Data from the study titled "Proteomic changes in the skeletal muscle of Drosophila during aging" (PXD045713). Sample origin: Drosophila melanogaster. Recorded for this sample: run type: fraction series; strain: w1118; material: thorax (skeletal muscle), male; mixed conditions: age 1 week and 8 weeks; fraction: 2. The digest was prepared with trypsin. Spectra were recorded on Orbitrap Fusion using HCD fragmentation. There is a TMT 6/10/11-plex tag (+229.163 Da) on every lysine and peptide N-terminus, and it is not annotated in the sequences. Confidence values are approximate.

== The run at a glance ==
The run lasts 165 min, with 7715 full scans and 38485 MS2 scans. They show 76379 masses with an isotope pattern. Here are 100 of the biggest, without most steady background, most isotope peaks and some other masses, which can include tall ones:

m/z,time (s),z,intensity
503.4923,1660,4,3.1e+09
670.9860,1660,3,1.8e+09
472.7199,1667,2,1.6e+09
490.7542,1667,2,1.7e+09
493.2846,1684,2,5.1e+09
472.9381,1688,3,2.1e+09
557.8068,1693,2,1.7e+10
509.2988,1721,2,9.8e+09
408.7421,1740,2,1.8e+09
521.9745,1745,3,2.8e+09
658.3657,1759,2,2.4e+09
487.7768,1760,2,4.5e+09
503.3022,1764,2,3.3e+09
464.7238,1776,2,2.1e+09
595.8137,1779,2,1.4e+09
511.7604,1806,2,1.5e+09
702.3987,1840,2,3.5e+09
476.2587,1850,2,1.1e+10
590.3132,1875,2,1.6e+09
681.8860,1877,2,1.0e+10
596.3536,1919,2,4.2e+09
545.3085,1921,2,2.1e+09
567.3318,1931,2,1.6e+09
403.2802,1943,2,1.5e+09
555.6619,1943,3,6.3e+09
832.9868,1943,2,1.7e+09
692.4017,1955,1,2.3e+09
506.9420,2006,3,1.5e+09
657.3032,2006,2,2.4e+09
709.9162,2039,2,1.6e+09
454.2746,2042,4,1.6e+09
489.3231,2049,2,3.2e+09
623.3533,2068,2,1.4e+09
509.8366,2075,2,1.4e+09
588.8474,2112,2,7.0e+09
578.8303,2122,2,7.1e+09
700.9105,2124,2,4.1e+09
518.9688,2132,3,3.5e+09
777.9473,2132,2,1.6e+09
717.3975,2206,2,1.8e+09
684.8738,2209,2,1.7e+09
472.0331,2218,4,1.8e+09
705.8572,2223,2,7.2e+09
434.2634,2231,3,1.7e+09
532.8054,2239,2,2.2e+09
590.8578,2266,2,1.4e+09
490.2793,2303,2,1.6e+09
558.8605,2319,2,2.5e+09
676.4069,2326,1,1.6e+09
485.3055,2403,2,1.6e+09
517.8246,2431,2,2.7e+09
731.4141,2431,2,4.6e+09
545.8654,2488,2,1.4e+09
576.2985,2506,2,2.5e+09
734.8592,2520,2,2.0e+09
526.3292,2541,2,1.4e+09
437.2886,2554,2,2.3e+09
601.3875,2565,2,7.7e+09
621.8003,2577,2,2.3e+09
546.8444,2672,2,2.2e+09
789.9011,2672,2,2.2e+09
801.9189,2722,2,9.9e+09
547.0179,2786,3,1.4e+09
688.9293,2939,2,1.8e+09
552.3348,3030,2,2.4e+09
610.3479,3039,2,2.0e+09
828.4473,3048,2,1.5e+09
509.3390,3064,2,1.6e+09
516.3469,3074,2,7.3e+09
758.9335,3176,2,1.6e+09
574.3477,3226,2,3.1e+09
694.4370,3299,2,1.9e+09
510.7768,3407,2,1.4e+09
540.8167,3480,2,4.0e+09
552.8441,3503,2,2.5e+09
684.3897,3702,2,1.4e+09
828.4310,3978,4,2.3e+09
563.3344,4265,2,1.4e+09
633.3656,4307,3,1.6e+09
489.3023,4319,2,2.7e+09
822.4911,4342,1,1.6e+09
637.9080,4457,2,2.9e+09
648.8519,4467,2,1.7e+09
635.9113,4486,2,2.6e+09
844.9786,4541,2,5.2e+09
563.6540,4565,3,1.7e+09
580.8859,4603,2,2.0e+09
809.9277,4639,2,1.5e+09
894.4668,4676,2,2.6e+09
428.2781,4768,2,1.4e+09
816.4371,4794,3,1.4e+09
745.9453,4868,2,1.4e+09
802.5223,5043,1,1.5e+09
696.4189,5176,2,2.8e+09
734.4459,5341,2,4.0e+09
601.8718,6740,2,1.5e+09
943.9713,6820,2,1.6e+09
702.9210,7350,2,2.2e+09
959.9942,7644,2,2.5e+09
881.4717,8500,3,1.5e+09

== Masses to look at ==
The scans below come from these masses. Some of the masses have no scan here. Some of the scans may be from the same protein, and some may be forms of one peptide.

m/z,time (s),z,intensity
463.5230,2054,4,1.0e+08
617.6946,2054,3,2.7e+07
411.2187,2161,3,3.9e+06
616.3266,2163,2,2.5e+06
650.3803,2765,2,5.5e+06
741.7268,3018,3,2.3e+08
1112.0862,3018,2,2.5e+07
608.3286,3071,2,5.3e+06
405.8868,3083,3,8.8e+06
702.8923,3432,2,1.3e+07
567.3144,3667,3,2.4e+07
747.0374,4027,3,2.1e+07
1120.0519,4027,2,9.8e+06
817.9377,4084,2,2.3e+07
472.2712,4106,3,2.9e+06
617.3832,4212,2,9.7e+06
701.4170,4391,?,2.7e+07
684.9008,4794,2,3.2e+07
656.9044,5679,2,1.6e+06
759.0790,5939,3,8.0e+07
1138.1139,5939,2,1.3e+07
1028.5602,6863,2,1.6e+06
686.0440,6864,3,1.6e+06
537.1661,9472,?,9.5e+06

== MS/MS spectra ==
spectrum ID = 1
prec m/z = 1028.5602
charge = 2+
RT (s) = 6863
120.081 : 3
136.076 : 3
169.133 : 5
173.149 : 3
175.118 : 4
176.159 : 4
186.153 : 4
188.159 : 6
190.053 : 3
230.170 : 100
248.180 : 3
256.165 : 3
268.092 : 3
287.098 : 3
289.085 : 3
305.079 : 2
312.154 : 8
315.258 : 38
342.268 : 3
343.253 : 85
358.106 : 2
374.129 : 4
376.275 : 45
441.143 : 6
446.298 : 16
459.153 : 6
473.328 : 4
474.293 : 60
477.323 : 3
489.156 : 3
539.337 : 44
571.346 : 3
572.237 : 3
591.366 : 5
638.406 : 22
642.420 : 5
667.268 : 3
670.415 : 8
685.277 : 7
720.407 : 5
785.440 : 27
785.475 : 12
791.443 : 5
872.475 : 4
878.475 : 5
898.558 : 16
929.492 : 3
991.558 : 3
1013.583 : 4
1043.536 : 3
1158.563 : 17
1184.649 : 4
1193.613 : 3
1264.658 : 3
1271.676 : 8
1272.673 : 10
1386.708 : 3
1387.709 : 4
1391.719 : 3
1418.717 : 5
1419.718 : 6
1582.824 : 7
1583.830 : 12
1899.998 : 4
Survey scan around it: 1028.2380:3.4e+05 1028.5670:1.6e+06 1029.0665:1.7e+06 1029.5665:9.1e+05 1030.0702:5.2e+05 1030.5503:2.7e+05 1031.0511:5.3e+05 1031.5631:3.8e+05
Best candidate: LMPVDSGNDLFVYK [99%]
Ions assigned:
| m/z | ion |
|---|---|
| 120.081 | Imm-F |
| 136.076 | Imm-Y |
| 230.170 | cleaved tag |
| 287.098 | int(GND) |
| 312.154 | int(PVD) |
| 315.258 | a1 |
| 343.253 | b1 |
| 374.129 | int(DSGN) |
| 376.275 | y1 |
| 446.298 | a2 |
| 474.293 | b2 |
| 539.337 | y2 |
| 571.346 | b3 |
| 638.406 | y3 |
| 642.420 | a4 |
| 670.415 | b4 |
| 785.440 | b5 |
| 785.475 | y4 |
| 872.475 | b6 |
| 898.558 | y5 |
| 929.492 | b7 |
| 1013.583 | y6 |
| 1043.536 | b8 |
| 1158.563 | b9 |
| 1184.649 | y8 |
| 1271.676 | y9 |
| 1272.673 | y9+i |
| 1386.708 | y10 |
| 1387.709 | y10+i |
| 1418.717 | b11 |
| 1419.718 | b11+i |
| 1582.824 | y12 |
| 1583.830 | y12+i |

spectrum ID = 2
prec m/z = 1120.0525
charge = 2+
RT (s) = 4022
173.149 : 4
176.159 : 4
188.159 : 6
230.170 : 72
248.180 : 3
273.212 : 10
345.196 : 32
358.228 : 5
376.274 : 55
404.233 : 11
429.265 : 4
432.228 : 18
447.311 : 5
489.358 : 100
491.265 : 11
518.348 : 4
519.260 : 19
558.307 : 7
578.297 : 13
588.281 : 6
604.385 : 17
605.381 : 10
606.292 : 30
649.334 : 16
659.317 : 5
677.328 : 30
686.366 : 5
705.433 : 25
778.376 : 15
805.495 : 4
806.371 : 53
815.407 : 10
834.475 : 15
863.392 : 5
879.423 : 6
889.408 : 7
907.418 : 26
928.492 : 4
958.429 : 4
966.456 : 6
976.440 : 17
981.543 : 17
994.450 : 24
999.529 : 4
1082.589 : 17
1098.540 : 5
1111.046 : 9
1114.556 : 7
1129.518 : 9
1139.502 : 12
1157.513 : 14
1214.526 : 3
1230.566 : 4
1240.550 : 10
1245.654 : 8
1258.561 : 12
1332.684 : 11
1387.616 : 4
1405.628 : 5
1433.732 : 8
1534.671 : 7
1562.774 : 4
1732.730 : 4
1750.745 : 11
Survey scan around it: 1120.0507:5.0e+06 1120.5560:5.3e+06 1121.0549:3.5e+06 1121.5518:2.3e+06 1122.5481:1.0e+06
Best candidate: DSSSAETSYTFETDLK [99%]
Ions assigned:
| m/z | ion |
|---|---|
| 230.170 | cleaved tag |
| 345.196 | b1 |
| 376.274 | y1 |
| 404.233 | a2 |
| 432.228 | b2 |
| 489.358 | y2 |
| 491.265 | a3 |
| 519.260 | b3 |
| 578.297 | a4 |
| 588.281 | b4-18 |
| 604.385 | y3 |
| 606.292 | b4 |
| 649.334 | a5 |
| 659.317 | b5-18 |
| 677.328 | b5 |
| 705.433 | y4 |
| 778.376 | a6 |
| 806.371 | b6 |
| 834.475 | y5 |
| 879.423 | a7 |
| 889.408 | b7-18 |
| 907.418 | b7 |
| 966.456 | a8 |
| 976.440 | b8-18 |
| 981.543 | y6 |
| 994.450 | b8 |
| 1082.589 | y7 |
| 1111.046 | precursor-18(2+) |
| 1129.518 | a9 |
| 1139.502 | b9-18 |
| 1157.513 | b9 |
| 1230.566 | a10 |
| 1240.550 | b10-18 |
| 1245.654 | y8 |
| 1258.561 | b10 |
| 1332.684 | y9 |
| 1387.616 | b11-18 |
| 1405.628 | b11 |
| 1433.732 | y10 |
| 1534.671 | b12 |
| 1562.774 | y11 |
| 1732.730 | b14-18 |
| 1750.745 | b14 |

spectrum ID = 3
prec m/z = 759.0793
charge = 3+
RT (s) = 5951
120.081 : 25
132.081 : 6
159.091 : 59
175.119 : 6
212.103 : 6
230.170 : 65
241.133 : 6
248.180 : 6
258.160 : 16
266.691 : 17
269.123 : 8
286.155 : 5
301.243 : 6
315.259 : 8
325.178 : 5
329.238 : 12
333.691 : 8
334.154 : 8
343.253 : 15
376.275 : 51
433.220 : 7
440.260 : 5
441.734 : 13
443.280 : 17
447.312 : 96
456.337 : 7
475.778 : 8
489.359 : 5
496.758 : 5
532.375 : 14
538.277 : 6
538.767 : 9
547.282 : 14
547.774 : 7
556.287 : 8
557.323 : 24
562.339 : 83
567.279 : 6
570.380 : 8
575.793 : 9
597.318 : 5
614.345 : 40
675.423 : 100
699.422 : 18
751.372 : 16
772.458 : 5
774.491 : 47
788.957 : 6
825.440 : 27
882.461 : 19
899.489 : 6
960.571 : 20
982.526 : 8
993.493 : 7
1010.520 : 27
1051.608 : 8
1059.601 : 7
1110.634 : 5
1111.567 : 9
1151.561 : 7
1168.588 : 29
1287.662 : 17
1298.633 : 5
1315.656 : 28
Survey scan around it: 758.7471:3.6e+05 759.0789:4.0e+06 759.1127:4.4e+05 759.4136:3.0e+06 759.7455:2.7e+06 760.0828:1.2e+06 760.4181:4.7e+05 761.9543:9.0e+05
Best candidate: VNNGPNGQTGFWVIDAK [99%]
Ions assigned:
| m/z | ion |
|---|---|
| 120.081 | Imm-F |
| 159.091 | Imm-W |
| 212.103 | int(PN) |
| 230.170 | cleaved tag |
| 258.160 | int(WV-28) |
| 269.123 | int(NGP) |
| 286.155 | int(WV) |
| 301.243 | a1 |
| 329.238 | b1 |
| 334.154 | int(FW) |
| 376.275 | y1 |
| 433.220 | int(FWV) |
| 443.280 | b2 |
| 447.312 | y2 |
| 557.323 | b3 |
| 562.339 | y3 |
| 597.318 | b4-17 |
| 614.345 | b4 |
| 675.423 | y4 |
| 774.491 | y5 |
| 825.440 | b6 |
| 882.461 | b7 |
| 960.571 | y6 |
| 982.526 | a8 |
| 993.493 | b8-17 |
| 1010.520 | b8 |
| 1111.567 | b9 |
| 1151.561 | b10-17 |
| 1168.588 | b10 |
| 1287.662 | a11 |
| 1298.633 | b11-17 |
| 1315.656 | b11 |

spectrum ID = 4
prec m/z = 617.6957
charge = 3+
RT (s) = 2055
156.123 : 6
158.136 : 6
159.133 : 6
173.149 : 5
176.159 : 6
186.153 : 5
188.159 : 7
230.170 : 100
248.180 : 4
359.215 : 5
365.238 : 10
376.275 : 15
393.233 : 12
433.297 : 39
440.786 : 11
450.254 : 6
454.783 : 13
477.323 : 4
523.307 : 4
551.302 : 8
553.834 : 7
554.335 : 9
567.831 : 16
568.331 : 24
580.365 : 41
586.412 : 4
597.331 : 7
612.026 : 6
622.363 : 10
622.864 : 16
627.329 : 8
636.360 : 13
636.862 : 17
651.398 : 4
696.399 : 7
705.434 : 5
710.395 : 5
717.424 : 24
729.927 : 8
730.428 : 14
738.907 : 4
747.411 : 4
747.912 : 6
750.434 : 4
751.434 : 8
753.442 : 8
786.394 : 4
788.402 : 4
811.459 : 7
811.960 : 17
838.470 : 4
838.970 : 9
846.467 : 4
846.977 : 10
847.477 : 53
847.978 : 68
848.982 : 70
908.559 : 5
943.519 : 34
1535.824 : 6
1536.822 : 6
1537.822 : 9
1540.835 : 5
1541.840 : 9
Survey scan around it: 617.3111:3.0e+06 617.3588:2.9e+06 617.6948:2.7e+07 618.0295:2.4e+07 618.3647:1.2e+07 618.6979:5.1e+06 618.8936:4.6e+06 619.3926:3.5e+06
Best candidate: YGTKPEHFGK [99%]
Ions assigned:
| m/z | ion |
|---|---|
| 230.170 | cleaved tag |
| 359.215 | y4(2+) |
| 365.238 | a1 |
| 376.275 | y1 |
| 393.233 | b1 |
| 433.297 | y2 |
| 450.254 | b2 |
| 454.783 | b4(2+) |
| 523.307 | a3 |
| 551.302 | b3 |
| 567.831 | b6(2+) |
| 580.365 | y3 |
| 636.360 | b7(2+) |
| 636.862 | b7(2+)+i |
| 717.424 | y4 |
| 729.927 | y9(2+) |
| 846.467 | y5 |
| 908.559 | b4 |
| 943.519 | y6 |

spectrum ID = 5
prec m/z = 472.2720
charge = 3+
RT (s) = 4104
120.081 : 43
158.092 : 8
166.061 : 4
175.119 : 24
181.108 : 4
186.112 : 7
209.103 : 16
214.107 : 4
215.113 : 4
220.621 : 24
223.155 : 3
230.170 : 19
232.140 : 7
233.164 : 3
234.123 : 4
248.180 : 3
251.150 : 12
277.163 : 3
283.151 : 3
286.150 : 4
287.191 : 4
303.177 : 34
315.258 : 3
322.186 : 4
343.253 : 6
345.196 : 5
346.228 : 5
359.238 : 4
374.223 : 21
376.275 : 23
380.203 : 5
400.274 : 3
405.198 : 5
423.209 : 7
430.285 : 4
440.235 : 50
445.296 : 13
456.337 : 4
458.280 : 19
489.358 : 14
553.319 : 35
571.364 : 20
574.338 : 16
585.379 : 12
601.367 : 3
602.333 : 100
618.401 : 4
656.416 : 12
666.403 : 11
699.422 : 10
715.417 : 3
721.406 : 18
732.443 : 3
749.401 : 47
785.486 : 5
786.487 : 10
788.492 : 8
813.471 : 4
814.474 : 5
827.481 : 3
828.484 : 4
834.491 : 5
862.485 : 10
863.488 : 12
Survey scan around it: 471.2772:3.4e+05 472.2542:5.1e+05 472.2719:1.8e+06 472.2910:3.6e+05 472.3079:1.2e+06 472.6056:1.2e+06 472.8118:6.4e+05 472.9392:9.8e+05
Best candidate: GSVEFLLHAGR [99%]
Ions assigned:
| m/z | ion |
|---|---|
| 120.081 | Imm-F |
| 158.092 | y1-17 |
| 175.119 | y1 |
| 181.108 | int(HA-28) |
| 209.103 | int(HA) |
| 215.113 | y2-17 |
| 220.621 | y4(2+) |
| 223.155 | int(LH-28) |
| 230.170 | cleaved tag |
| 232.140 | y2 |
| 251.150 | int(LH) |
| 277.163 | y5(2+) |
| 286.150 | y3-17 |
| 287.191 | b1 |
| 303.177 | y3 |
| 322.186 | int(LHA) |
| 346.228 | a2 |
| 374.223 | b2 |
| 423.209 | y4-17 |
| 440.235 | y4 |
| 445.296 | a3 |
| 553.319 | y5 |
| 574.338 | a4 |
| 602.333 | b4 |
| 666.403 | y6 |
| 721.406 | a5 |
| 749.401 | b5 |
| 813.471 | y7 |
| 834.491 | a6 |
| 862.485 | b6 |

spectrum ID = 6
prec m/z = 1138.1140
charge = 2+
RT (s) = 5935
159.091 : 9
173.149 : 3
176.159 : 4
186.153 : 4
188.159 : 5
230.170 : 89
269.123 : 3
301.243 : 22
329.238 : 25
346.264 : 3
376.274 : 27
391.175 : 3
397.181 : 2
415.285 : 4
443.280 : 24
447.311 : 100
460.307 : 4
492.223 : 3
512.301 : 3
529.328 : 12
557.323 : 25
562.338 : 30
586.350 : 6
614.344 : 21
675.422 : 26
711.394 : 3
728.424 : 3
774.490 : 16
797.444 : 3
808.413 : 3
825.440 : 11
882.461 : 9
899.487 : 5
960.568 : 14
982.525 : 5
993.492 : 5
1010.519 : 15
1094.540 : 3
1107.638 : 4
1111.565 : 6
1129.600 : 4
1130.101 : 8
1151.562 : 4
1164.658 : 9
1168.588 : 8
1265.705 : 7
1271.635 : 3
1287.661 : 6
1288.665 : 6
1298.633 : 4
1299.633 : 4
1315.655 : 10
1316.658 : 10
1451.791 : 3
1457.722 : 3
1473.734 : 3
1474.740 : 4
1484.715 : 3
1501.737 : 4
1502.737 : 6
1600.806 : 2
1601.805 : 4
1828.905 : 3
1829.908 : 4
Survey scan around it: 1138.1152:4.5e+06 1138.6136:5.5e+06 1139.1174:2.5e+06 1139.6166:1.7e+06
Same neutral mass as scan 3, at another charge and at about the same time. Recurring here: that scan's b10, b11, y1, y2, y3, y4, y5 and y6.
Best candidate: VNNGPNGQTGFWVIDAK [99%]
Ions assigned:
| m/z | ion |
|---|---|
| 159.091 | Imm-W |
| 230.170 | cleaved tag |
| 269.123 | int(NGP) |
| 301.243 | a1 |
| 329.238 | b1 |
| 376.274 | y1 |
| 391.175 | int(GFW) |
| 397.181 | int(PNGQ) |
| 415.285 | a2 |
| 443.280 | b2 |
| 447.311 | y2 |
| 492.223 | int(TGFW) |
| 529.328 | a3 |
| 557.323 | b3 |
| 562.338 | y3 |
| 586.350 | a4 |
| 614.344 | b4 |
| 675.422 | y4 |
| 711.394 | b5 |
| 774.490 | y5 |
| 797.444 | a6 |
| 808.413 | b6-17 |
| 825.440 | b6 |
| 882.461 | b7 |
| 960.568 | y6 |
| 982.525 | a8 |
| 993.492 | b8-17 |
| 1010.519 | b8 |
| 1094.540 | b9-17 |
| 1107.638 | y7 |
| 1111.565 | b9 |
| 1129.600 | precursor-17(2+) |
| 1130.101 | precursor-17(2+)+i |
| 1151.562 | b10-17 |
| 1164.658 | y8 |
| 1168.588 | b10 |
| 1265.705 | y9 |
| 1287.661 | a11 |
| 1288.665 | a11+i |
| 1298.633 | b11-17 |
| 1299.633 | b11-17+i |
| 1315.655 | b11 |
| 1316.658 | b11+i |
| 1473.734 | a12 |
| 1474.740 | a12+i |
| 1484.715 | b12-17 |
| 1501.737 | b12 |
| 1502.737 | b12+i |
| 1600.806 | b13 |
| 1601.805 | b13+i |
| 1828.905 | b15 |
| 1829.908 | b15+i |

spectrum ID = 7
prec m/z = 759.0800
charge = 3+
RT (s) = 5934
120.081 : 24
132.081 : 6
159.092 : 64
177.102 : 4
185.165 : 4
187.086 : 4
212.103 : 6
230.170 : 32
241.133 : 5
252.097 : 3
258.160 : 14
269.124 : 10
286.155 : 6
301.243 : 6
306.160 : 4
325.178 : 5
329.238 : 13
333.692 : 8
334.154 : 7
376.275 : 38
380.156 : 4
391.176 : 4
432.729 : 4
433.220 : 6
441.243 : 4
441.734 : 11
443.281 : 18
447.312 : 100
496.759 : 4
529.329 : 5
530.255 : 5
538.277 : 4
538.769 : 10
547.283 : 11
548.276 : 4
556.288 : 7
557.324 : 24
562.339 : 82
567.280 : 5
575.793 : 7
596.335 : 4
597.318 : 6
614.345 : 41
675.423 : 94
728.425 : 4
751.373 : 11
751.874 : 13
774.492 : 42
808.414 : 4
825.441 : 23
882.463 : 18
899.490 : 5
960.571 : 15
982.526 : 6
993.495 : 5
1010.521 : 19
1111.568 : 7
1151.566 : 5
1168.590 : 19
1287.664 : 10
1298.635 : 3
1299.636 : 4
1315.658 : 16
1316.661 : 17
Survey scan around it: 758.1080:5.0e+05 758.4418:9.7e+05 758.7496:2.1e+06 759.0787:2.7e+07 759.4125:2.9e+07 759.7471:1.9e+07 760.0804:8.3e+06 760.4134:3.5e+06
Same precursor as scan 3 and at about the same time. The peaks in common include that scan's b10, b11, y1, y2, y3, y4, y5 and y6.
Best candidate: VNNGPNGQTGFWVIDAK [99%]
Ions assigned:
| m/z | ion |
|---|---|
| 120.081 | Imm-F |
| 159.092 | Imm-W |
| 212.103 | int(PN) |
| 230.170 | cleaved tag |
| 258.160 | int(WV-28) |
| 269.124 | int(NGP) |
| 286.155 | int(WV) |
| 301.243 | a1 |
| 306.160 | int(FW-28) |
| 329.238 | b1 |
| 334.154 | int(FW) |
| 376.275 | y1 |
| 391.176 | int(GFW) |
| 433.220 | int(FWV) |
| 443.281 | b2 |
| 447.312 | y2 |
| 529.329 | a3 |
| 557.324 | b3 |
| 562.339 | y3 |
| 596.335 | b4-18 |
| 597.318 | b4-17 |
| 614.345 | b4 |
| 675.423 | y4 |
| 774.492 | y5 |
| 808.414 | b6-17 |
| 825.441 | b6 |
| 882.463 | b7 |
| 960.571 | y6 |
| 982.526 | a8 |
| 993.495 | b8-17 |
| 1010.521 | b8 |
| 1111.568 | b9 |
| 1151.566 | b10-17 |
| 1168.590 | b10 |
| 1287.664 | a11 |
| 1298.635 | b11-17 |
| 1299.636 | b11-17+i |
| 1315.658 | b11 |
| 1316.661 | b11+i |

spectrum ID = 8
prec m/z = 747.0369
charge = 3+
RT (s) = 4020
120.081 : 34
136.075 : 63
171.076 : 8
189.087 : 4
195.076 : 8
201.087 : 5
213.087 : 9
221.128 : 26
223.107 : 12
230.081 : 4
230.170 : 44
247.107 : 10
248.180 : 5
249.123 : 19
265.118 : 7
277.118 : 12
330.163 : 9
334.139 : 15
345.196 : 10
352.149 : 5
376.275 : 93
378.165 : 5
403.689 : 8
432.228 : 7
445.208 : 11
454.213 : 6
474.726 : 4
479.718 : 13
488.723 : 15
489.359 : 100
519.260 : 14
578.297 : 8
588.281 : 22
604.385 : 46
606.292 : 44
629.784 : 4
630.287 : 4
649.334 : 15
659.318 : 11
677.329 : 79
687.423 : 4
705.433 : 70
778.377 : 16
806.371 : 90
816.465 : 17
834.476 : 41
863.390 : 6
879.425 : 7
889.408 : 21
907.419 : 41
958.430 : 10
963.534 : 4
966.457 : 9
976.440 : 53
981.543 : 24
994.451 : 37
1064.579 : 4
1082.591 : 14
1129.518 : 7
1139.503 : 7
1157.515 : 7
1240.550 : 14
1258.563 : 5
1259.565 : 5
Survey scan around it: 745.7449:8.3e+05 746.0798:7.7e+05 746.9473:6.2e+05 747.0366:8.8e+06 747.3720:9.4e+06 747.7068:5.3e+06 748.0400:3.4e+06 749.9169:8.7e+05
Same neutral mass as scan 2, at another charge and at about the same time. Recurring here: scan 2's b10, y1, y2, y3, y4, y5, y6 and y7.
Best candidate: DSSSAETSYTFETDLK [99%]
Ions assigned:
| m/z | ion |
|---|---|
| 120.081 | Imm-F |
| 136.075 | Imm-Y |
| 171.076 | int(TS-18) |
| 189.087 | int(TS) |
| 201.087 | int(AE) |
| 221.128 | int(TF-28) |
| 230.170 | cleaved tag |
| 247.107 | int(YT-18) |
| 249.123 | int(TF) |
| 265.118 | int(YT) |
| 277.118 | int(FE) |
| 330.163 | int(TDL) |
| 334.139 | int(TSY-18) |
| 345.196 | b1 |
| 352.149 | int(TSY) |
| 376.275 | y1 |
| 378.165 | int(TFE) |
| 432.228 | b2 |
| 489.359 | y2 |
| 519.260 | b3 |
| 578.297 | a4 |
| 588.281 | b4-18 |
| 604.385 | y3 |
| 606.292 | b4 |
| 649.334 | a5 |
| 659.318 | b5-18 |
| 677.329 | b5 |
| 687.423 | y4-18 |
| 705.433 | y4 |
| 778.377 | a6 |
| 806.371 | b6 |
| 816.465 | y5-18 |
| 834.476 | y5 |
| 879.425 | a7 |
| 889.408 | b7-18 |
| 907.419 | b7 |
| 963.534 | y6-18 |
| 966.457 | a8 |
| 976.440 | b8-18 |
| 981.543 | y6 |
| 994.451 | b8 |
| 1064.579 | y7-18 |
| 1082.591 | y7 |
| 1129.518 | a9 |
| 1139.503 | b9-18 |
| 1157.515 | b9 |
| 1240.550 | b10-18 |
| 1258.563 | b10 |
| 1259.565 | b10+i |

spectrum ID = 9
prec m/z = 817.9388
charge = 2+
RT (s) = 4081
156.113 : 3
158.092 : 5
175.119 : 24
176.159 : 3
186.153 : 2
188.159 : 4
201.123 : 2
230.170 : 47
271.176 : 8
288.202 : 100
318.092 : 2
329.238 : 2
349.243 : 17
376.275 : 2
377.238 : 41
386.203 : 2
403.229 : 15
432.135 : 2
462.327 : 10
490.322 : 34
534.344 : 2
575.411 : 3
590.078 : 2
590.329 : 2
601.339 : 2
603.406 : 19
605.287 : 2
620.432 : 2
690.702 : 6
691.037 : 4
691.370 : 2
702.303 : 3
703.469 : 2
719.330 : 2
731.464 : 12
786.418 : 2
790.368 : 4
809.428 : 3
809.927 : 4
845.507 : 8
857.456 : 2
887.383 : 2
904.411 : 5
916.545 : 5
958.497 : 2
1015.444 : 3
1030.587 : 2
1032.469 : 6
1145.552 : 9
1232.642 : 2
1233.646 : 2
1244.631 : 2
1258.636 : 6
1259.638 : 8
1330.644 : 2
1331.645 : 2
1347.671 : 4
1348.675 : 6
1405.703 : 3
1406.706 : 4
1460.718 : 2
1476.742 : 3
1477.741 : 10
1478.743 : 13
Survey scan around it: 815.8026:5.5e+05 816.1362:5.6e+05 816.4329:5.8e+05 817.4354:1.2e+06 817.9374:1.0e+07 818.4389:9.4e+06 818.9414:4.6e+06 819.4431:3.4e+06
Best candidate: FIIQNANSDDLR [99%]
Ions assigned:
| m/z | ion |
|---|---|
| 158.092 | y1-17 |
| 175.119 | y1 |
| 230.170 | cleaved tag |
| 271.176 | y2-17 |
| 288.202 | y2 |
| 318.092 | int(SDD) |
| 349.243 | a1 |
| 377.238 | b1 |
| 386.203 | y3-17 |
| 403.229 | y3 |
| 432.135 | int(NSDD) |
| 462.327 | a2 |
| 490.322 | b2 |
| 575.411 | a3 |
| 603.406 | b3 |
| 605.287 | y5 |
| 702.303 | y6-17 |
| 703.469 | a4 |
| 719.330 | y6 |
| 731.464 | b4 |
| 790.368 | y7 |
| 809.428 | precursor-17(2+) |
| 809.927 | precursor-17(2+)+i |
| 845.507 | b5 |
| 887.383 | y8-17 |
| 904.411 | y8 |
| 916.545 | b6 |
| 1015.444 | y9-17 |
| 1030.587 | b7 |
| 1032.469 | y9 |
| 1145.552 | y10 |
| 1232.642 | b9 |
| 1233.646 | b9+i |
| 1258.636 | y11 |
| 1259.638 | y11+i |
| 1330.644 | b10-17 |
| 1331.645 | b10-17+i |
| 1347.671 | b10 |
| 1348.675 | b10+i |

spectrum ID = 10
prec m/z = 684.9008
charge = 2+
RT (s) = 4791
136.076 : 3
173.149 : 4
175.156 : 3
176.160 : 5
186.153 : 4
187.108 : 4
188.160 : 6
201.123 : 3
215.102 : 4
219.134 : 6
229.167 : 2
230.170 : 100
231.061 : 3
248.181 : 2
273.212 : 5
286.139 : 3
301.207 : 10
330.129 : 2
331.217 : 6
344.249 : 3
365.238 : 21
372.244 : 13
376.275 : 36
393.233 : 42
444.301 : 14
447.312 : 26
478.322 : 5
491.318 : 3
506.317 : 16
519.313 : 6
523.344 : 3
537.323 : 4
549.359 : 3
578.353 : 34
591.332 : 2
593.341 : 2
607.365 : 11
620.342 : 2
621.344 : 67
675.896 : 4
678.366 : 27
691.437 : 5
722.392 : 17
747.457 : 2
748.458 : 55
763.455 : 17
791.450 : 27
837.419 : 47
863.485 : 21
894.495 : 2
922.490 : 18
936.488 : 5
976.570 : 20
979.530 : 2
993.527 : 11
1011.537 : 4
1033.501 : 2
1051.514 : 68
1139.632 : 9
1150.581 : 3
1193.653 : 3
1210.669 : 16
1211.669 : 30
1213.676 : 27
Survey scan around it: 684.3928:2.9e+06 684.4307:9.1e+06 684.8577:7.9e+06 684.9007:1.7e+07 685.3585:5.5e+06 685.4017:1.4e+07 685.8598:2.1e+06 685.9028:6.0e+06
Best candidate: YLDGIMAK [99%]
Ions assigned:
| m/z | ion |
|---|---|
| 136.076 | Imm-Y |
| 230.170 | cleaved tag |
| 286.139 | int(LDG) |
| 365.238 | a1 |
| 376.275 | y1 |
| 393.233 | b1 |
| 447.312 | y2 |
| 478.322 | a2 |
| 506.317 | b2 |
| 578.353 | y3 |
| 621.344 | b3 |
| 675.896 | precursor-18(2+) |
| 678.366 | b4 |
| 691.437 | y4 |
| 748.458 | y5 |
| 763.455 | a5 |
| 791.450 | b5 |
| 863.485 | y6 |
| 894.495 | a6 |
| 922.490 | b6 |
| 976.570 | y7 |
| 993.527 | b7 |

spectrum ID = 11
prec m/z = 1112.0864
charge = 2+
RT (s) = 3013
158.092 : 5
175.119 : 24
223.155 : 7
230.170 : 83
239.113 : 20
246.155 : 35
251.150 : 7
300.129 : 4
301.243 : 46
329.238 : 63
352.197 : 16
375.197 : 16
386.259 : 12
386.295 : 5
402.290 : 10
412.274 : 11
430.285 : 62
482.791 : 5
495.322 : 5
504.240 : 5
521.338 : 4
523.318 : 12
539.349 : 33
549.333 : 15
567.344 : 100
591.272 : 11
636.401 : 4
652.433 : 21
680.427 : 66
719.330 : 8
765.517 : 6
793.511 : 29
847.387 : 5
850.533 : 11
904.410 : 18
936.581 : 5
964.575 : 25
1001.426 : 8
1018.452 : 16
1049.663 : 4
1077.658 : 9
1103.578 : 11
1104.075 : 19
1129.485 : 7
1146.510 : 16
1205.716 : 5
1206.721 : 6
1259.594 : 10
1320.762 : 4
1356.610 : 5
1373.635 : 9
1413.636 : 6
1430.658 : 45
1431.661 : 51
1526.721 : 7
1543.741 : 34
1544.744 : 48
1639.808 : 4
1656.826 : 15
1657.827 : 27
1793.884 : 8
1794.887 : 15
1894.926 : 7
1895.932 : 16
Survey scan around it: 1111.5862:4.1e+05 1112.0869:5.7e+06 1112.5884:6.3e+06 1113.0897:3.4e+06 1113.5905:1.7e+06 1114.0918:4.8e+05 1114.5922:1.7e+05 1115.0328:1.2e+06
Best candidate: VTHLLGNIQNGQQSEEAR [99%]
Ions assigned:
| m/z | ion |
|---|---|
| 158.092 | y1-17 |
| 175.119 | y1 |
| 223.155 | int(HL-28) |
| 230.170 | cleaved tag |
| 239.113 | int(TH) |
| 246.155 | y2 |
| 251.150 | int(HL) |
| 300.129 | int(QNG) |
| 301.243 | a1 |
| 329.238 | b1 |
| 352.197 | int(THL) |
| 375.197 | y3 |
| 402.290 | a2 |
| 412.274 | b2-18 |
| 430.285 | b2 |
| 504.240 | y4 |
| 539.349 | a3 |
| 549.333 | b3-18 |
| 567.344 | b3 |
| 591.272 | y5 |
| 652.433 | a4 |
| 680.427 | b4 |
| 719.330 | y6 |
| 765.517 | a5 |
| 793.511 | b5 |
| 847.387 | y7 |
| 850.533 | b6 |
| 904.410 | y8 |
| 936.581 | a7 |
| 964.575 | b7 |
| 1001.426 | y9-17 |
| 1018.452 | y9 |
| 1049.663 | a8 |
| 1077.658 | b8 |
| 1103.578 | precursor-17(2+) |
| 1104.075 | precursor-17(2+)+i |
| 1129.485 | y10-17 |
| 1146.510 | y10 |
| 1205.716 | b9 |
| 1206.721 | b9+i |
| 1259.594 | y11 |
| 1356.610 | y12-17 |
| 1373.635 | y12 |
| 1413.636 | y13-17 |
| 1430.658 | y13 |
| 1431.661 | y13+i |
| 1526.721 | y14-17 |
| 1543.741 | y14 |
| 1544.744 | y14+i |
| 1639.808 | y15-17 |
| 1656.826 | y15 |
| 1657.827 | y15+i |
| 1793.884 | y16 |
| 1794.887 | y16+i |
| 1894.926 | y17 |
| 1895.932 | y17+i |

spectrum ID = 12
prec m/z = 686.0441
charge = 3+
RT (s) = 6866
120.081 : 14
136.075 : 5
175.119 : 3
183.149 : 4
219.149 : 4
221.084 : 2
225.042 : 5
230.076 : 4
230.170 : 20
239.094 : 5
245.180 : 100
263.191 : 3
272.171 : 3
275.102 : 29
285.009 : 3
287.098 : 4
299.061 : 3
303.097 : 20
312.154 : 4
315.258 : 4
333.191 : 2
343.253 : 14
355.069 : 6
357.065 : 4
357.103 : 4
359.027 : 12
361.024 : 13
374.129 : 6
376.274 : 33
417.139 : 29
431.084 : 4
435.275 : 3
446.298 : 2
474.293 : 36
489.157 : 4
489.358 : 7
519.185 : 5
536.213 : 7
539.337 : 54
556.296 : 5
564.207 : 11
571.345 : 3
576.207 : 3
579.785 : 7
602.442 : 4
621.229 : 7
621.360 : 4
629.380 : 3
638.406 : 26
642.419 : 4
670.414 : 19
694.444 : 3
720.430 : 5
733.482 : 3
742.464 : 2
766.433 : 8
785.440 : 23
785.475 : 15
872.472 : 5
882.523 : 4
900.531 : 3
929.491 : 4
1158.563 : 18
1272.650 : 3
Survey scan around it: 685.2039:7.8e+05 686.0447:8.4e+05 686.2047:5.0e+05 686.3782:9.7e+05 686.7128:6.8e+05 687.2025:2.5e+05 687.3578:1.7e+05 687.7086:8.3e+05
Same neutral mass as scan 1, at another charge and at about the same time. Recurring here: that scan's b5, b6, b7, b9, y1, y2, y3 and y4.
Best candidate: LMPVDSGNDLFVYK [99%]
Ions assigned:
| m/z | ion |
|---|---|
| 120.081 | Imm-F |
| 136.075 | Imm-Y |
| 230.076 | int(ND) |
| 230.170 | cleaved tag |
| 287.098 | int(GND) |
| 312.154 | int(PVD) |
| 315.258 | a1 |
| 343.253 | b1 |
| 374.129 | int(DSGN) |
| 376.274 | y1 |
| 446.298 | a2 |
| 474.293 | b2 |
| 539.337 | y2 |
| 571.345 | b3 |
| 638.406 | y3 |
| 642.419 | a4 |
| 670.414 | b4 |
| 785.440 | b5 |
| 785.475 | y4 |
| 872.472 | b6 |
| 929.491 | b7 |
| 1158.563 | b9 |

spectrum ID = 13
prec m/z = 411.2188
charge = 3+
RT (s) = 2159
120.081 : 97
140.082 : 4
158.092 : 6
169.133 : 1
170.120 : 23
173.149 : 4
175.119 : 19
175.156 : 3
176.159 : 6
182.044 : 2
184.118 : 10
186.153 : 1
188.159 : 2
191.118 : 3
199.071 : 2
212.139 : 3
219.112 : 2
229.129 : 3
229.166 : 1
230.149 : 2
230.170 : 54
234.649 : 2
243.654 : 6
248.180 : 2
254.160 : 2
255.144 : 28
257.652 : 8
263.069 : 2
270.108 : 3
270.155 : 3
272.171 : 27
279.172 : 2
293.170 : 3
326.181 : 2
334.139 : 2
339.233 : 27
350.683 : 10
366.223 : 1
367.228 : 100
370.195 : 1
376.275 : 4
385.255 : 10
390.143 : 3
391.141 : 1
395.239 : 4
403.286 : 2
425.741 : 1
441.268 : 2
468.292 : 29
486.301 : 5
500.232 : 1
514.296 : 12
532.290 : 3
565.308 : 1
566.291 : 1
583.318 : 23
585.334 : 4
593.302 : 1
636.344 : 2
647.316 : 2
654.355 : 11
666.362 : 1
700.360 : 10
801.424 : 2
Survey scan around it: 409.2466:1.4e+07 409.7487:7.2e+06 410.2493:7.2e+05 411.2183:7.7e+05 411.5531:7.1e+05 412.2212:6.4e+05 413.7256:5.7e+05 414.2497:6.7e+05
Best candidate: HFADM[Oxidation]LPR [99%]
Ions assigned:
| m/z | ion |
|---|---|
| 120.081 | Imm-F |
| 158.092 | y1-17 |
| 175.119 | y1 |
| 184.118 | b1(2+) |
| 191.118 | int(FA-28) |
| 219.112 | int(FA) |
| 230.170 | cleaved tag |
| 254.160 | y2-18 |
| 255.144 | y2-17 |
| 257.652 | b2(2+) |
| 263.069 | int(DM[Oxidation]) |
| 272.171 | y2 |
| 293.170 | b3(2+) |
| 334.139 | int(FAD) |
| 339.233 | a1 |
| 350.683 | b4(2+) |
| 367.228 | b1 |
| 385.255 | y3 |
| 468.292 | y4-64 |
| 486.301 | a2 |
| 514.296 | b2 |
| 532.290 | y4 |
| 583.318 | y5-64 |
| 585.334 | b3 |
| 647.316 | y5 |
| 654.355 | y6-64 |
| 700.360 | b4 |
| 801.424 | y7-64 |

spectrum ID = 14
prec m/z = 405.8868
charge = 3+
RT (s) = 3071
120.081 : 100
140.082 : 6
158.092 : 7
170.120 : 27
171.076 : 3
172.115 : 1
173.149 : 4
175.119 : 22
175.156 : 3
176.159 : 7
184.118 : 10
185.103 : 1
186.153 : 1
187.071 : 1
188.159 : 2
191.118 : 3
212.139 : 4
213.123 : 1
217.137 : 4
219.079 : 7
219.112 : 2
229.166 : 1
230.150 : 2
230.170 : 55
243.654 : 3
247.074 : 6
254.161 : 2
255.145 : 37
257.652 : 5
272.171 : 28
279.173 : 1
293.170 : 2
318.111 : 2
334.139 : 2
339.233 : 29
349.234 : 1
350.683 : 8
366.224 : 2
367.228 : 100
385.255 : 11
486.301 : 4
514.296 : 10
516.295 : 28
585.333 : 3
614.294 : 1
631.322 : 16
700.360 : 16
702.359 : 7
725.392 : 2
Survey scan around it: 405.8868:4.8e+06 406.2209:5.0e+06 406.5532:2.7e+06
Compared with scan 13, this peptide measures about 16.00 Da lighter. Recurring here: scan 13's b2(2+), b3, b3(2+), b4, b4(2+), y1, y2 and y3. Shifted by that mass: scan 13's y4 to 516.295, y5 to 631.322.
Best candidate: HFADMLPR [99%]
Ions assigned:
| m/z | ion |
|---|---|
| 120.081 | Imm-F |
| 158.092 | y1-17 |
| 175.119 | y1 |
| 184.118 | b1(2+) |
| 187.071 | int(AD) |
| 191.118 | int(FA-28) |
| 219.079 | int(DM-28) |
| 219.112 | int(FA) |
| 230.170 | cleaved tag |
| 247.074 | int(DM) |
| 254.161 | y2-18 |
| 255.145 | y2-17 |
| 257.652 | b2(2+) |
| 272.171 | y2 |
| 293.170 | b3(2+) |
| 318.111 | int(ADM) |
| 334.139 | int(FAD) |
| 339.233 | a1 |
| 350.683 | b4(2+) |
| 367.228 | b1 |
| 385.255 | y3 |
| 486.301 | a2 |
| 514.296 | b2 |
| 516.295 | y4 |
| 585.333 | b3 |
| 614.294 | y5-17 |
| 631.322 | y5 |
| 700.360 | b4 |
| 702.359 | y6 |

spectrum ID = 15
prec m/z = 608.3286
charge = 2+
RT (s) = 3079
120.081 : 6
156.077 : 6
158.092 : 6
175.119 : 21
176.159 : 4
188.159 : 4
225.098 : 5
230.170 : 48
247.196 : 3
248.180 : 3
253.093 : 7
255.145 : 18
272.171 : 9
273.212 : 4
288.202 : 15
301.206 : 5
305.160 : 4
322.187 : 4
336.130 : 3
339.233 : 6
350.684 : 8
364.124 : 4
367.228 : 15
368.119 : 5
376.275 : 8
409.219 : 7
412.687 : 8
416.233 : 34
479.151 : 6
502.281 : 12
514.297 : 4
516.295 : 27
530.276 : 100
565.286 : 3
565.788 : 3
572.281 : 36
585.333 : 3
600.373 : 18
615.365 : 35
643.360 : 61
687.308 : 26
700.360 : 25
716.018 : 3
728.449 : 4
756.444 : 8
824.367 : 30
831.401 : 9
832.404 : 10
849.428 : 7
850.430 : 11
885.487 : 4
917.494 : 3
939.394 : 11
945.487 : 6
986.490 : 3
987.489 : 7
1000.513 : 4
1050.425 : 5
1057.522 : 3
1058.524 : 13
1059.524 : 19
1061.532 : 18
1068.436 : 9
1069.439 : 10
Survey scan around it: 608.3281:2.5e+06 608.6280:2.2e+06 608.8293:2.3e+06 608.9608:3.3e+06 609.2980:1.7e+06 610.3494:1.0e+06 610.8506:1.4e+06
The same neutral mass as scan 14, in a different charge state and at about the same time. Shared peaks include scan 14's b1, b2, b3, b4, b4(2+), y1, y2 and y4.
Best candidate: HFADMLPR [99%]
Ions assigned:
| m/z | ion |
|---|---|
| 120.081 | Imm-F |
| 158.092 | y1-17 |
| 175.119 | y1 |
| 230.170 | cleaved tag |
| 255.145 | y2-17 |
| 272.171 | y2 |
| 339.233 | a1 |
| 350.684 | b4(2+) |
| 367.228 | b1 |
| 514.297 | b2 |
| 516.295 | y4 |
| 585.333 | b3 |
| 700.360 | b4 |
| 831.401 | b5 |
| 832.404 | y7-17 |
| 849.428 | y7 |

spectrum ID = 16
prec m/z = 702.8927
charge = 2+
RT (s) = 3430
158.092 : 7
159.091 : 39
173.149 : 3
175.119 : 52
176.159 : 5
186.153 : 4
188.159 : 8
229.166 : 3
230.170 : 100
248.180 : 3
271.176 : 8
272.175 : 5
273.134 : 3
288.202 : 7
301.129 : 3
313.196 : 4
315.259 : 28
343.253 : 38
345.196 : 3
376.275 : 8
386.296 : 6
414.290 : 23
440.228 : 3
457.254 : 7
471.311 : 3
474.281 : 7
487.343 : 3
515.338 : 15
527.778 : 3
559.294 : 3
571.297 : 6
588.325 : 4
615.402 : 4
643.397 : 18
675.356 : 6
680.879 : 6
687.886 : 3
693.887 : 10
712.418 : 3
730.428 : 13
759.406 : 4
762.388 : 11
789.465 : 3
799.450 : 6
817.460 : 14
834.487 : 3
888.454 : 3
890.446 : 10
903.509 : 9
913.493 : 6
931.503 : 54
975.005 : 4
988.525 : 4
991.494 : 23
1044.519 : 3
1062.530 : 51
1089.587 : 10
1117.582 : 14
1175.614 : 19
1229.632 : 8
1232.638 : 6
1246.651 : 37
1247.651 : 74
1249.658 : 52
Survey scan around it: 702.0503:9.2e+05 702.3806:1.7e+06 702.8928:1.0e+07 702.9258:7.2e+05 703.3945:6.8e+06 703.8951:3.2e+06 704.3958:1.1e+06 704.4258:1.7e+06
Best candidate: LATQSSNWIR [99%]
Ions assigned:
| m/z | ion |
|---|---|
| 158.092 | y1-17 |
| 159.091 | Imm-W |
| 175.119 | y1 |
| 230.170 | cleaved tag |
| 271.176 | y2-17 |
| 273.134 | int(NW-28) |
| 288.202 | y2 |
| 301.129 | int(NW) |
| 315.259 | a1 |
| 343.253 | b1 |
| 386.296 | a2 |
| 414.290 | b2 |
| 457.254 | y3-17 |
| 474.281 | y3 |
| 487.343 | a3 |
| 515.338 | b3 |
| 571.297 | y4-17 |
| 588.325 | y4 |
| 615.402 | a4 |
| 643.397 | b4 |
| 675.356 | y5 |
| 693.887 | precursor-18(2+) |
| 712.418 | b5-18 |
| 730.428 | b5 |
| 762.388 | y6 |
| 789.465 | a6 |
| 799.450 | b6-18 |
| 817.460 | b6 |
| 890.446 | y7 |
| 903.509 | a7 |
| 913.493 | b7-18 |
| 931.503 | b7 |
| 991.494 | y8 |
| 1044.519 | y9-18 |
| 1062.530 | y9 |
| 1089.587 | a8 |
| 1117.582 | b8 |

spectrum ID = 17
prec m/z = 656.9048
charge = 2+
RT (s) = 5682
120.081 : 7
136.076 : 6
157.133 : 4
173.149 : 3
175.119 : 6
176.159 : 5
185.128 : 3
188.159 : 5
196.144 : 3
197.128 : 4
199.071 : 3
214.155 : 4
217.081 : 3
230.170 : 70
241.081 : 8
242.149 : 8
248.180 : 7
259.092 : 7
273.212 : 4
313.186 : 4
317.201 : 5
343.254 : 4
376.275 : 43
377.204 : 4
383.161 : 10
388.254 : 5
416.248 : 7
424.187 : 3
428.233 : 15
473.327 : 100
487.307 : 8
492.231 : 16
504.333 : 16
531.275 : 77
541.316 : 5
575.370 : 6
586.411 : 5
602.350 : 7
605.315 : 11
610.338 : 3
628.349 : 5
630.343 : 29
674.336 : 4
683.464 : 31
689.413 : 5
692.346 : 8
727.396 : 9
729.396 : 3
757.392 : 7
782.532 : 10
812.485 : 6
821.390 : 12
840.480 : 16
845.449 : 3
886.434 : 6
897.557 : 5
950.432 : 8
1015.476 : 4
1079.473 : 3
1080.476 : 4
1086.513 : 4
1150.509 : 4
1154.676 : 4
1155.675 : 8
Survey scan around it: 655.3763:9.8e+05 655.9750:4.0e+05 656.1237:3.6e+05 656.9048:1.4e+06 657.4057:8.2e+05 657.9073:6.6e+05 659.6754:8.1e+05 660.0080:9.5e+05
Best candidate: WDVPIPK [99%]
Ions assigned:
| m/z | ion |
|---|---|
| 197.128 | int(VP) |
| 230.170 | cleaved tag |
| 376.275 | y1 |
| 388.254 | a1 |
| 416.248 | b1 |
| 473.327 | y2 |
| 531.275 | b2 |
| 586.411 | y3 |
| 602.350 | a3 |
| 630.343 | b3 |
| 683.464 | y4 |
| 727.396 | b4 |
| 782.532 | y5 |
| 812.485 | a5 |
| 840.480 | b5 |
| 897.557 | y6 |

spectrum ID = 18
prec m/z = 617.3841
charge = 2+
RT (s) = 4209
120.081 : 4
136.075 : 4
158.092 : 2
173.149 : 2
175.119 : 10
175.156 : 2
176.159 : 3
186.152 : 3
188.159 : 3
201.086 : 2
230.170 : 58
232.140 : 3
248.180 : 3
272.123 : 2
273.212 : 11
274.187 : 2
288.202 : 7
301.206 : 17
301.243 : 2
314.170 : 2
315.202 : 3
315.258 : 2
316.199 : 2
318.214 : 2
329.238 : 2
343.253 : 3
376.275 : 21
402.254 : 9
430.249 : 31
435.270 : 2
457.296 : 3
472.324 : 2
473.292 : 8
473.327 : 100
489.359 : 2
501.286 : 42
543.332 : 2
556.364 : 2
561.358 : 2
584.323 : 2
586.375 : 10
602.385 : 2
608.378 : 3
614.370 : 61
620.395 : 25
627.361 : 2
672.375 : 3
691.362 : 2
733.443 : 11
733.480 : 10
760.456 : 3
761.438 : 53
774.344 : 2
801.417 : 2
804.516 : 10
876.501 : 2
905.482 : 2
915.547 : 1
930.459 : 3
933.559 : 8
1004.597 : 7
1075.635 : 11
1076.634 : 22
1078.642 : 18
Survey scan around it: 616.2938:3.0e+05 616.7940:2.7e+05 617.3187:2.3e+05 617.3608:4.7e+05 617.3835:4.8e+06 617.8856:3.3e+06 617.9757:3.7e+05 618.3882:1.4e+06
Best candidate: AEALFPK [99%]
Ions assigned:
| m/z | ion |
|---|---|
| 120.081 | Imm-F |
| 201.086 | int(EA) |
| 230.170 | cleaved tag |
| 273.212 | a1 |
| 301.206 | b1 |
| 314.170 | int(EAL) |
| 376.275 | y1 |
| 402.254 | a2 |
| 430.249 | b2 |
| 473.292 | a3 |
| 473.327 | y2 |
| 501.286 | b3 |
| 586.375 | a4 |
| 602.385 | y3-18 |
| 608.378 | precursor-18(2+) |
| 614.370 | b4 |
| 620.395 | y3 |
| 733.443 | a5 |
| 733.480 | y4 |
| 761.438 | b5 |
| 804.516 | y5 |
| 915.547 | y6-18 |
| 933.559 | y6 |

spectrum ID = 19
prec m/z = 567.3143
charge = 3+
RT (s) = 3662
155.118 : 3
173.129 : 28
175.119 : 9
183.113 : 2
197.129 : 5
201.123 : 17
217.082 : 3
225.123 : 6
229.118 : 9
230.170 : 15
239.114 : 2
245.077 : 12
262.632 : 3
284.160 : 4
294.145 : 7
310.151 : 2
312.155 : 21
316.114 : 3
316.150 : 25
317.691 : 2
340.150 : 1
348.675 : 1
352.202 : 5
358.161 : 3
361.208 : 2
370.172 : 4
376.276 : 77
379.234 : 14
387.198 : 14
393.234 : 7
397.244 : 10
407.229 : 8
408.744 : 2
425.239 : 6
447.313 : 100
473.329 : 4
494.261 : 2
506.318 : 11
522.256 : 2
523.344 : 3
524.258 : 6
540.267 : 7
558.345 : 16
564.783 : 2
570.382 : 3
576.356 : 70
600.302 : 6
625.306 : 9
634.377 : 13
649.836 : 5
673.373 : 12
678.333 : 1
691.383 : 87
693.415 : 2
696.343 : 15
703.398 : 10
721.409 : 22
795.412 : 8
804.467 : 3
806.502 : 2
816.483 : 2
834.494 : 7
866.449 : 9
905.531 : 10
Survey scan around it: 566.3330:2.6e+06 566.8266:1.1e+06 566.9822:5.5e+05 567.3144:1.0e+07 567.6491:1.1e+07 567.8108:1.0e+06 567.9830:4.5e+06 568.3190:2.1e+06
Best candidate: YLQSLAVATHPDR [99%]
Ions assigned:
| m/z | ion |
|---|---|
| 175.119 | y1 |
| 230.170 | cleaved tag |
| 262.632 | y4(2+) |
| 310.151 | int(ATH) |
| 348.675 | y6(2+) |
| 370.172 | y3-17 |
| 387.198 | y3 |
| 393.234 | b1 |
| 506.318 | b2 |
| 524.258 | y4 |
| 625.306 | y5 |
| 634.377 | b3 |
| 678.333 | y6-18 |
| 693.415 | a4 |
| 696.343 | y6 |
| 703.398 | b4-18 |
| 721.409 | b4 |
| 795.412 | y7 |
| 806.502 | a5 |
| 816.483 | b5-18 |
| 834.494 | b5 |
| 866.449 | y8 |
| 905.531 | b6 |

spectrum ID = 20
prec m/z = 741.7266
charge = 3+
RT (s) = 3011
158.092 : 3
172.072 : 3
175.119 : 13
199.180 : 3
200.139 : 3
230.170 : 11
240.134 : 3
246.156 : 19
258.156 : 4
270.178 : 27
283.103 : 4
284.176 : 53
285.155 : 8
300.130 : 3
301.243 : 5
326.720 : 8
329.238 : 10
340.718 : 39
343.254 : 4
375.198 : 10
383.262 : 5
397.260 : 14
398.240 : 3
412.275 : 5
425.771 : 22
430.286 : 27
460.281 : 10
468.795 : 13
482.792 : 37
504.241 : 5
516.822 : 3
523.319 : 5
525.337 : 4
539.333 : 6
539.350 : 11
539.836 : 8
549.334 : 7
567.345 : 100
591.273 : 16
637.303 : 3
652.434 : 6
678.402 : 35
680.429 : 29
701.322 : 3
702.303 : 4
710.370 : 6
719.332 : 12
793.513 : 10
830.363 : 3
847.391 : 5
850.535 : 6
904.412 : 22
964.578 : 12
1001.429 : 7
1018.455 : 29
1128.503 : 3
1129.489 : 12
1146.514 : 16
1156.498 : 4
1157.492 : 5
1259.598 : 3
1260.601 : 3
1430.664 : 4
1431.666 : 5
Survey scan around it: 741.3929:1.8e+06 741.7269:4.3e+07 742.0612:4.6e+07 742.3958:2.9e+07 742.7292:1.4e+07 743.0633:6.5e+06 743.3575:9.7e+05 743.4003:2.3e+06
Same neutral mass as scan 11, at another charge and at about the same time. The peaks in common include that scan's y5, y6, y7, y8, y9, y10, y11 and y13.
Best candidate: VTHLLGNIQNGQQSEEAR [99%]
Ions assigned:
| m/z | ion |
|---|---|
| 158.092 | y1-17 |
| 172.072 | int(GN) |
| 175.119 | y1 |
| 230.170 | cleaved tag |
| 246.156 | y2 |
| 284.176 | b3(2+) |
| 285.155 | int(LGN) |
| 300.130 | int(QNG) |
| 301.243 | a1 |
| 329.238 | b1 |
| 340.718 | b4(2+) |
| 375.198 | y3 |
| 397.260 | b5(2+) |
| 398.240 | int(LLGN) |
| 412.275 | b2-18 |
| 425.771 | b6(2+) |
| 430.286 | b2 |
| 482.792 | b7(2+) |
| 504.241 | y4 |
| 539.333 | b8(2+) |
| 539.350 | a3 |
| 539.836 | b8(2+)+i |
| 549.334 | b3-18 |
| 567.345 | b3 |
| 591.273 | y5 |
| 652.434 | a4 |
| 680.429 | b4 |
| 701.322 | y6-18 |
| 702.303 | y6-17 |
| 719.332 | y6 |
| 793.513 | b5 |
| 830.363 | y7-17 |
| 847.391 | y7 |
| 850.535 | b6 |
| 904.412 | y8 |
| 964.578 | b7 |
| 1001.429 | y9-17 |
| 1018.455 | y9 |
| 1128.503 | y10-18 |
| 1129.489 | y10-17 |
| 1146.514 | y10 |
| 1259.598 | y11 |
| 1260.601 | y11+i |
| 1430.664 | y13 |
| 1431.666 | y13+i |

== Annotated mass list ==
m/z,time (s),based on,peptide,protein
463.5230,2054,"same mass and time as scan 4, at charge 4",YGTKPEHFGK,ScpX
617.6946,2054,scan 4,YGTKPEHFGK,ScpX
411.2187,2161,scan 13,HFADM[Oxidation]LPR,Karybeta3
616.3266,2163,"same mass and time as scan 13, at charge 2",HFADM[Oxidation]LPR,Karybeta3
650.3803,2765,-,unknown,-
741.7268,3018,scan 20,VTHLLGNIQNGQQSEEAR,Karybeta3
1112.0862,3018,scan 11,VTHLLGNIQNGQQSEEAR,Karybeta3
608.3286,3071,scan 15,HFADMLPR,Karybeta3
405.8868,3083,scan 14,HFADMLPR,Karybeta3
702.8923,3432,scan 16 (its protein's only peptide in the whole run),LATQSSNWIR,Nmnat (rests on one peptide)
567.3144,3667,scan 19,YLQSLAVATHPDR,Mtp
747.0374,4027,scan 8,DSSSAETSYTFETDLK,Mtp
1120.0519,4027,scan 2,DSSSAETSYTFETDLK,Mtp
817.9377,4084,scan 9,FIIQNANSDDLR,Karybeta3
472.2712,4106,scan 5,GSVEFLLHAGR,Mtp
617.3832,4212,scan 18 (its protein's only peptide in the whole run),AEALFPK,fdl (rests on one peptide)
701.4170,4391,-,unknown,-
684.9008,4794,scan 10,YLDGIMAK,Karybeta3
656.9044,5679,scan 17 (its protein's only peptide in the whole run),WDVPIPK,Ip259 (rests on one peptide)
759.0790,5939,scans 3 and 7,VNNGPNGQTGFWVIDAK,ScpX
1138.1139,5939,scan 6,VNNGPNGQTGFWVIDAK,ScpX
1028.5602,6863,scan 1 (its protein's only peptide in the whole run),LMPVDSGNDLFVYK,Oga (rests on one peptide)
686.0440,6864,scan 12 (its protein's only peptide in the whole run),LMPVDSGNDLFVYK,Oga (rests on one peptide)
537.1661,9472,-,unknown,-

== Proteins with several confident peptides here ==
- Scans 2, 5, 8 and 19: 3 peptides of Microsomal triacylglycerol transfer protein (Mtp, Q9VIH3). These scans cover residues 52-67, 381-393 and 633-643 of its 886 residues.
- Scans 3, 4, 6 and 7: 2 peptides of Sterol carrier protein 2 (ScpX, Q9VJ43). These scans cover residues 165-174 and 454-470 of its 544 residues.
- Scans 9, 10, 11, 13, 14, 15 and 20: 4 peptides of FI07923p (Karybeta3, Q9VN44). These scans cover residues 39-56, 212-219, 482-489 and 541-552 of its 1105 residues.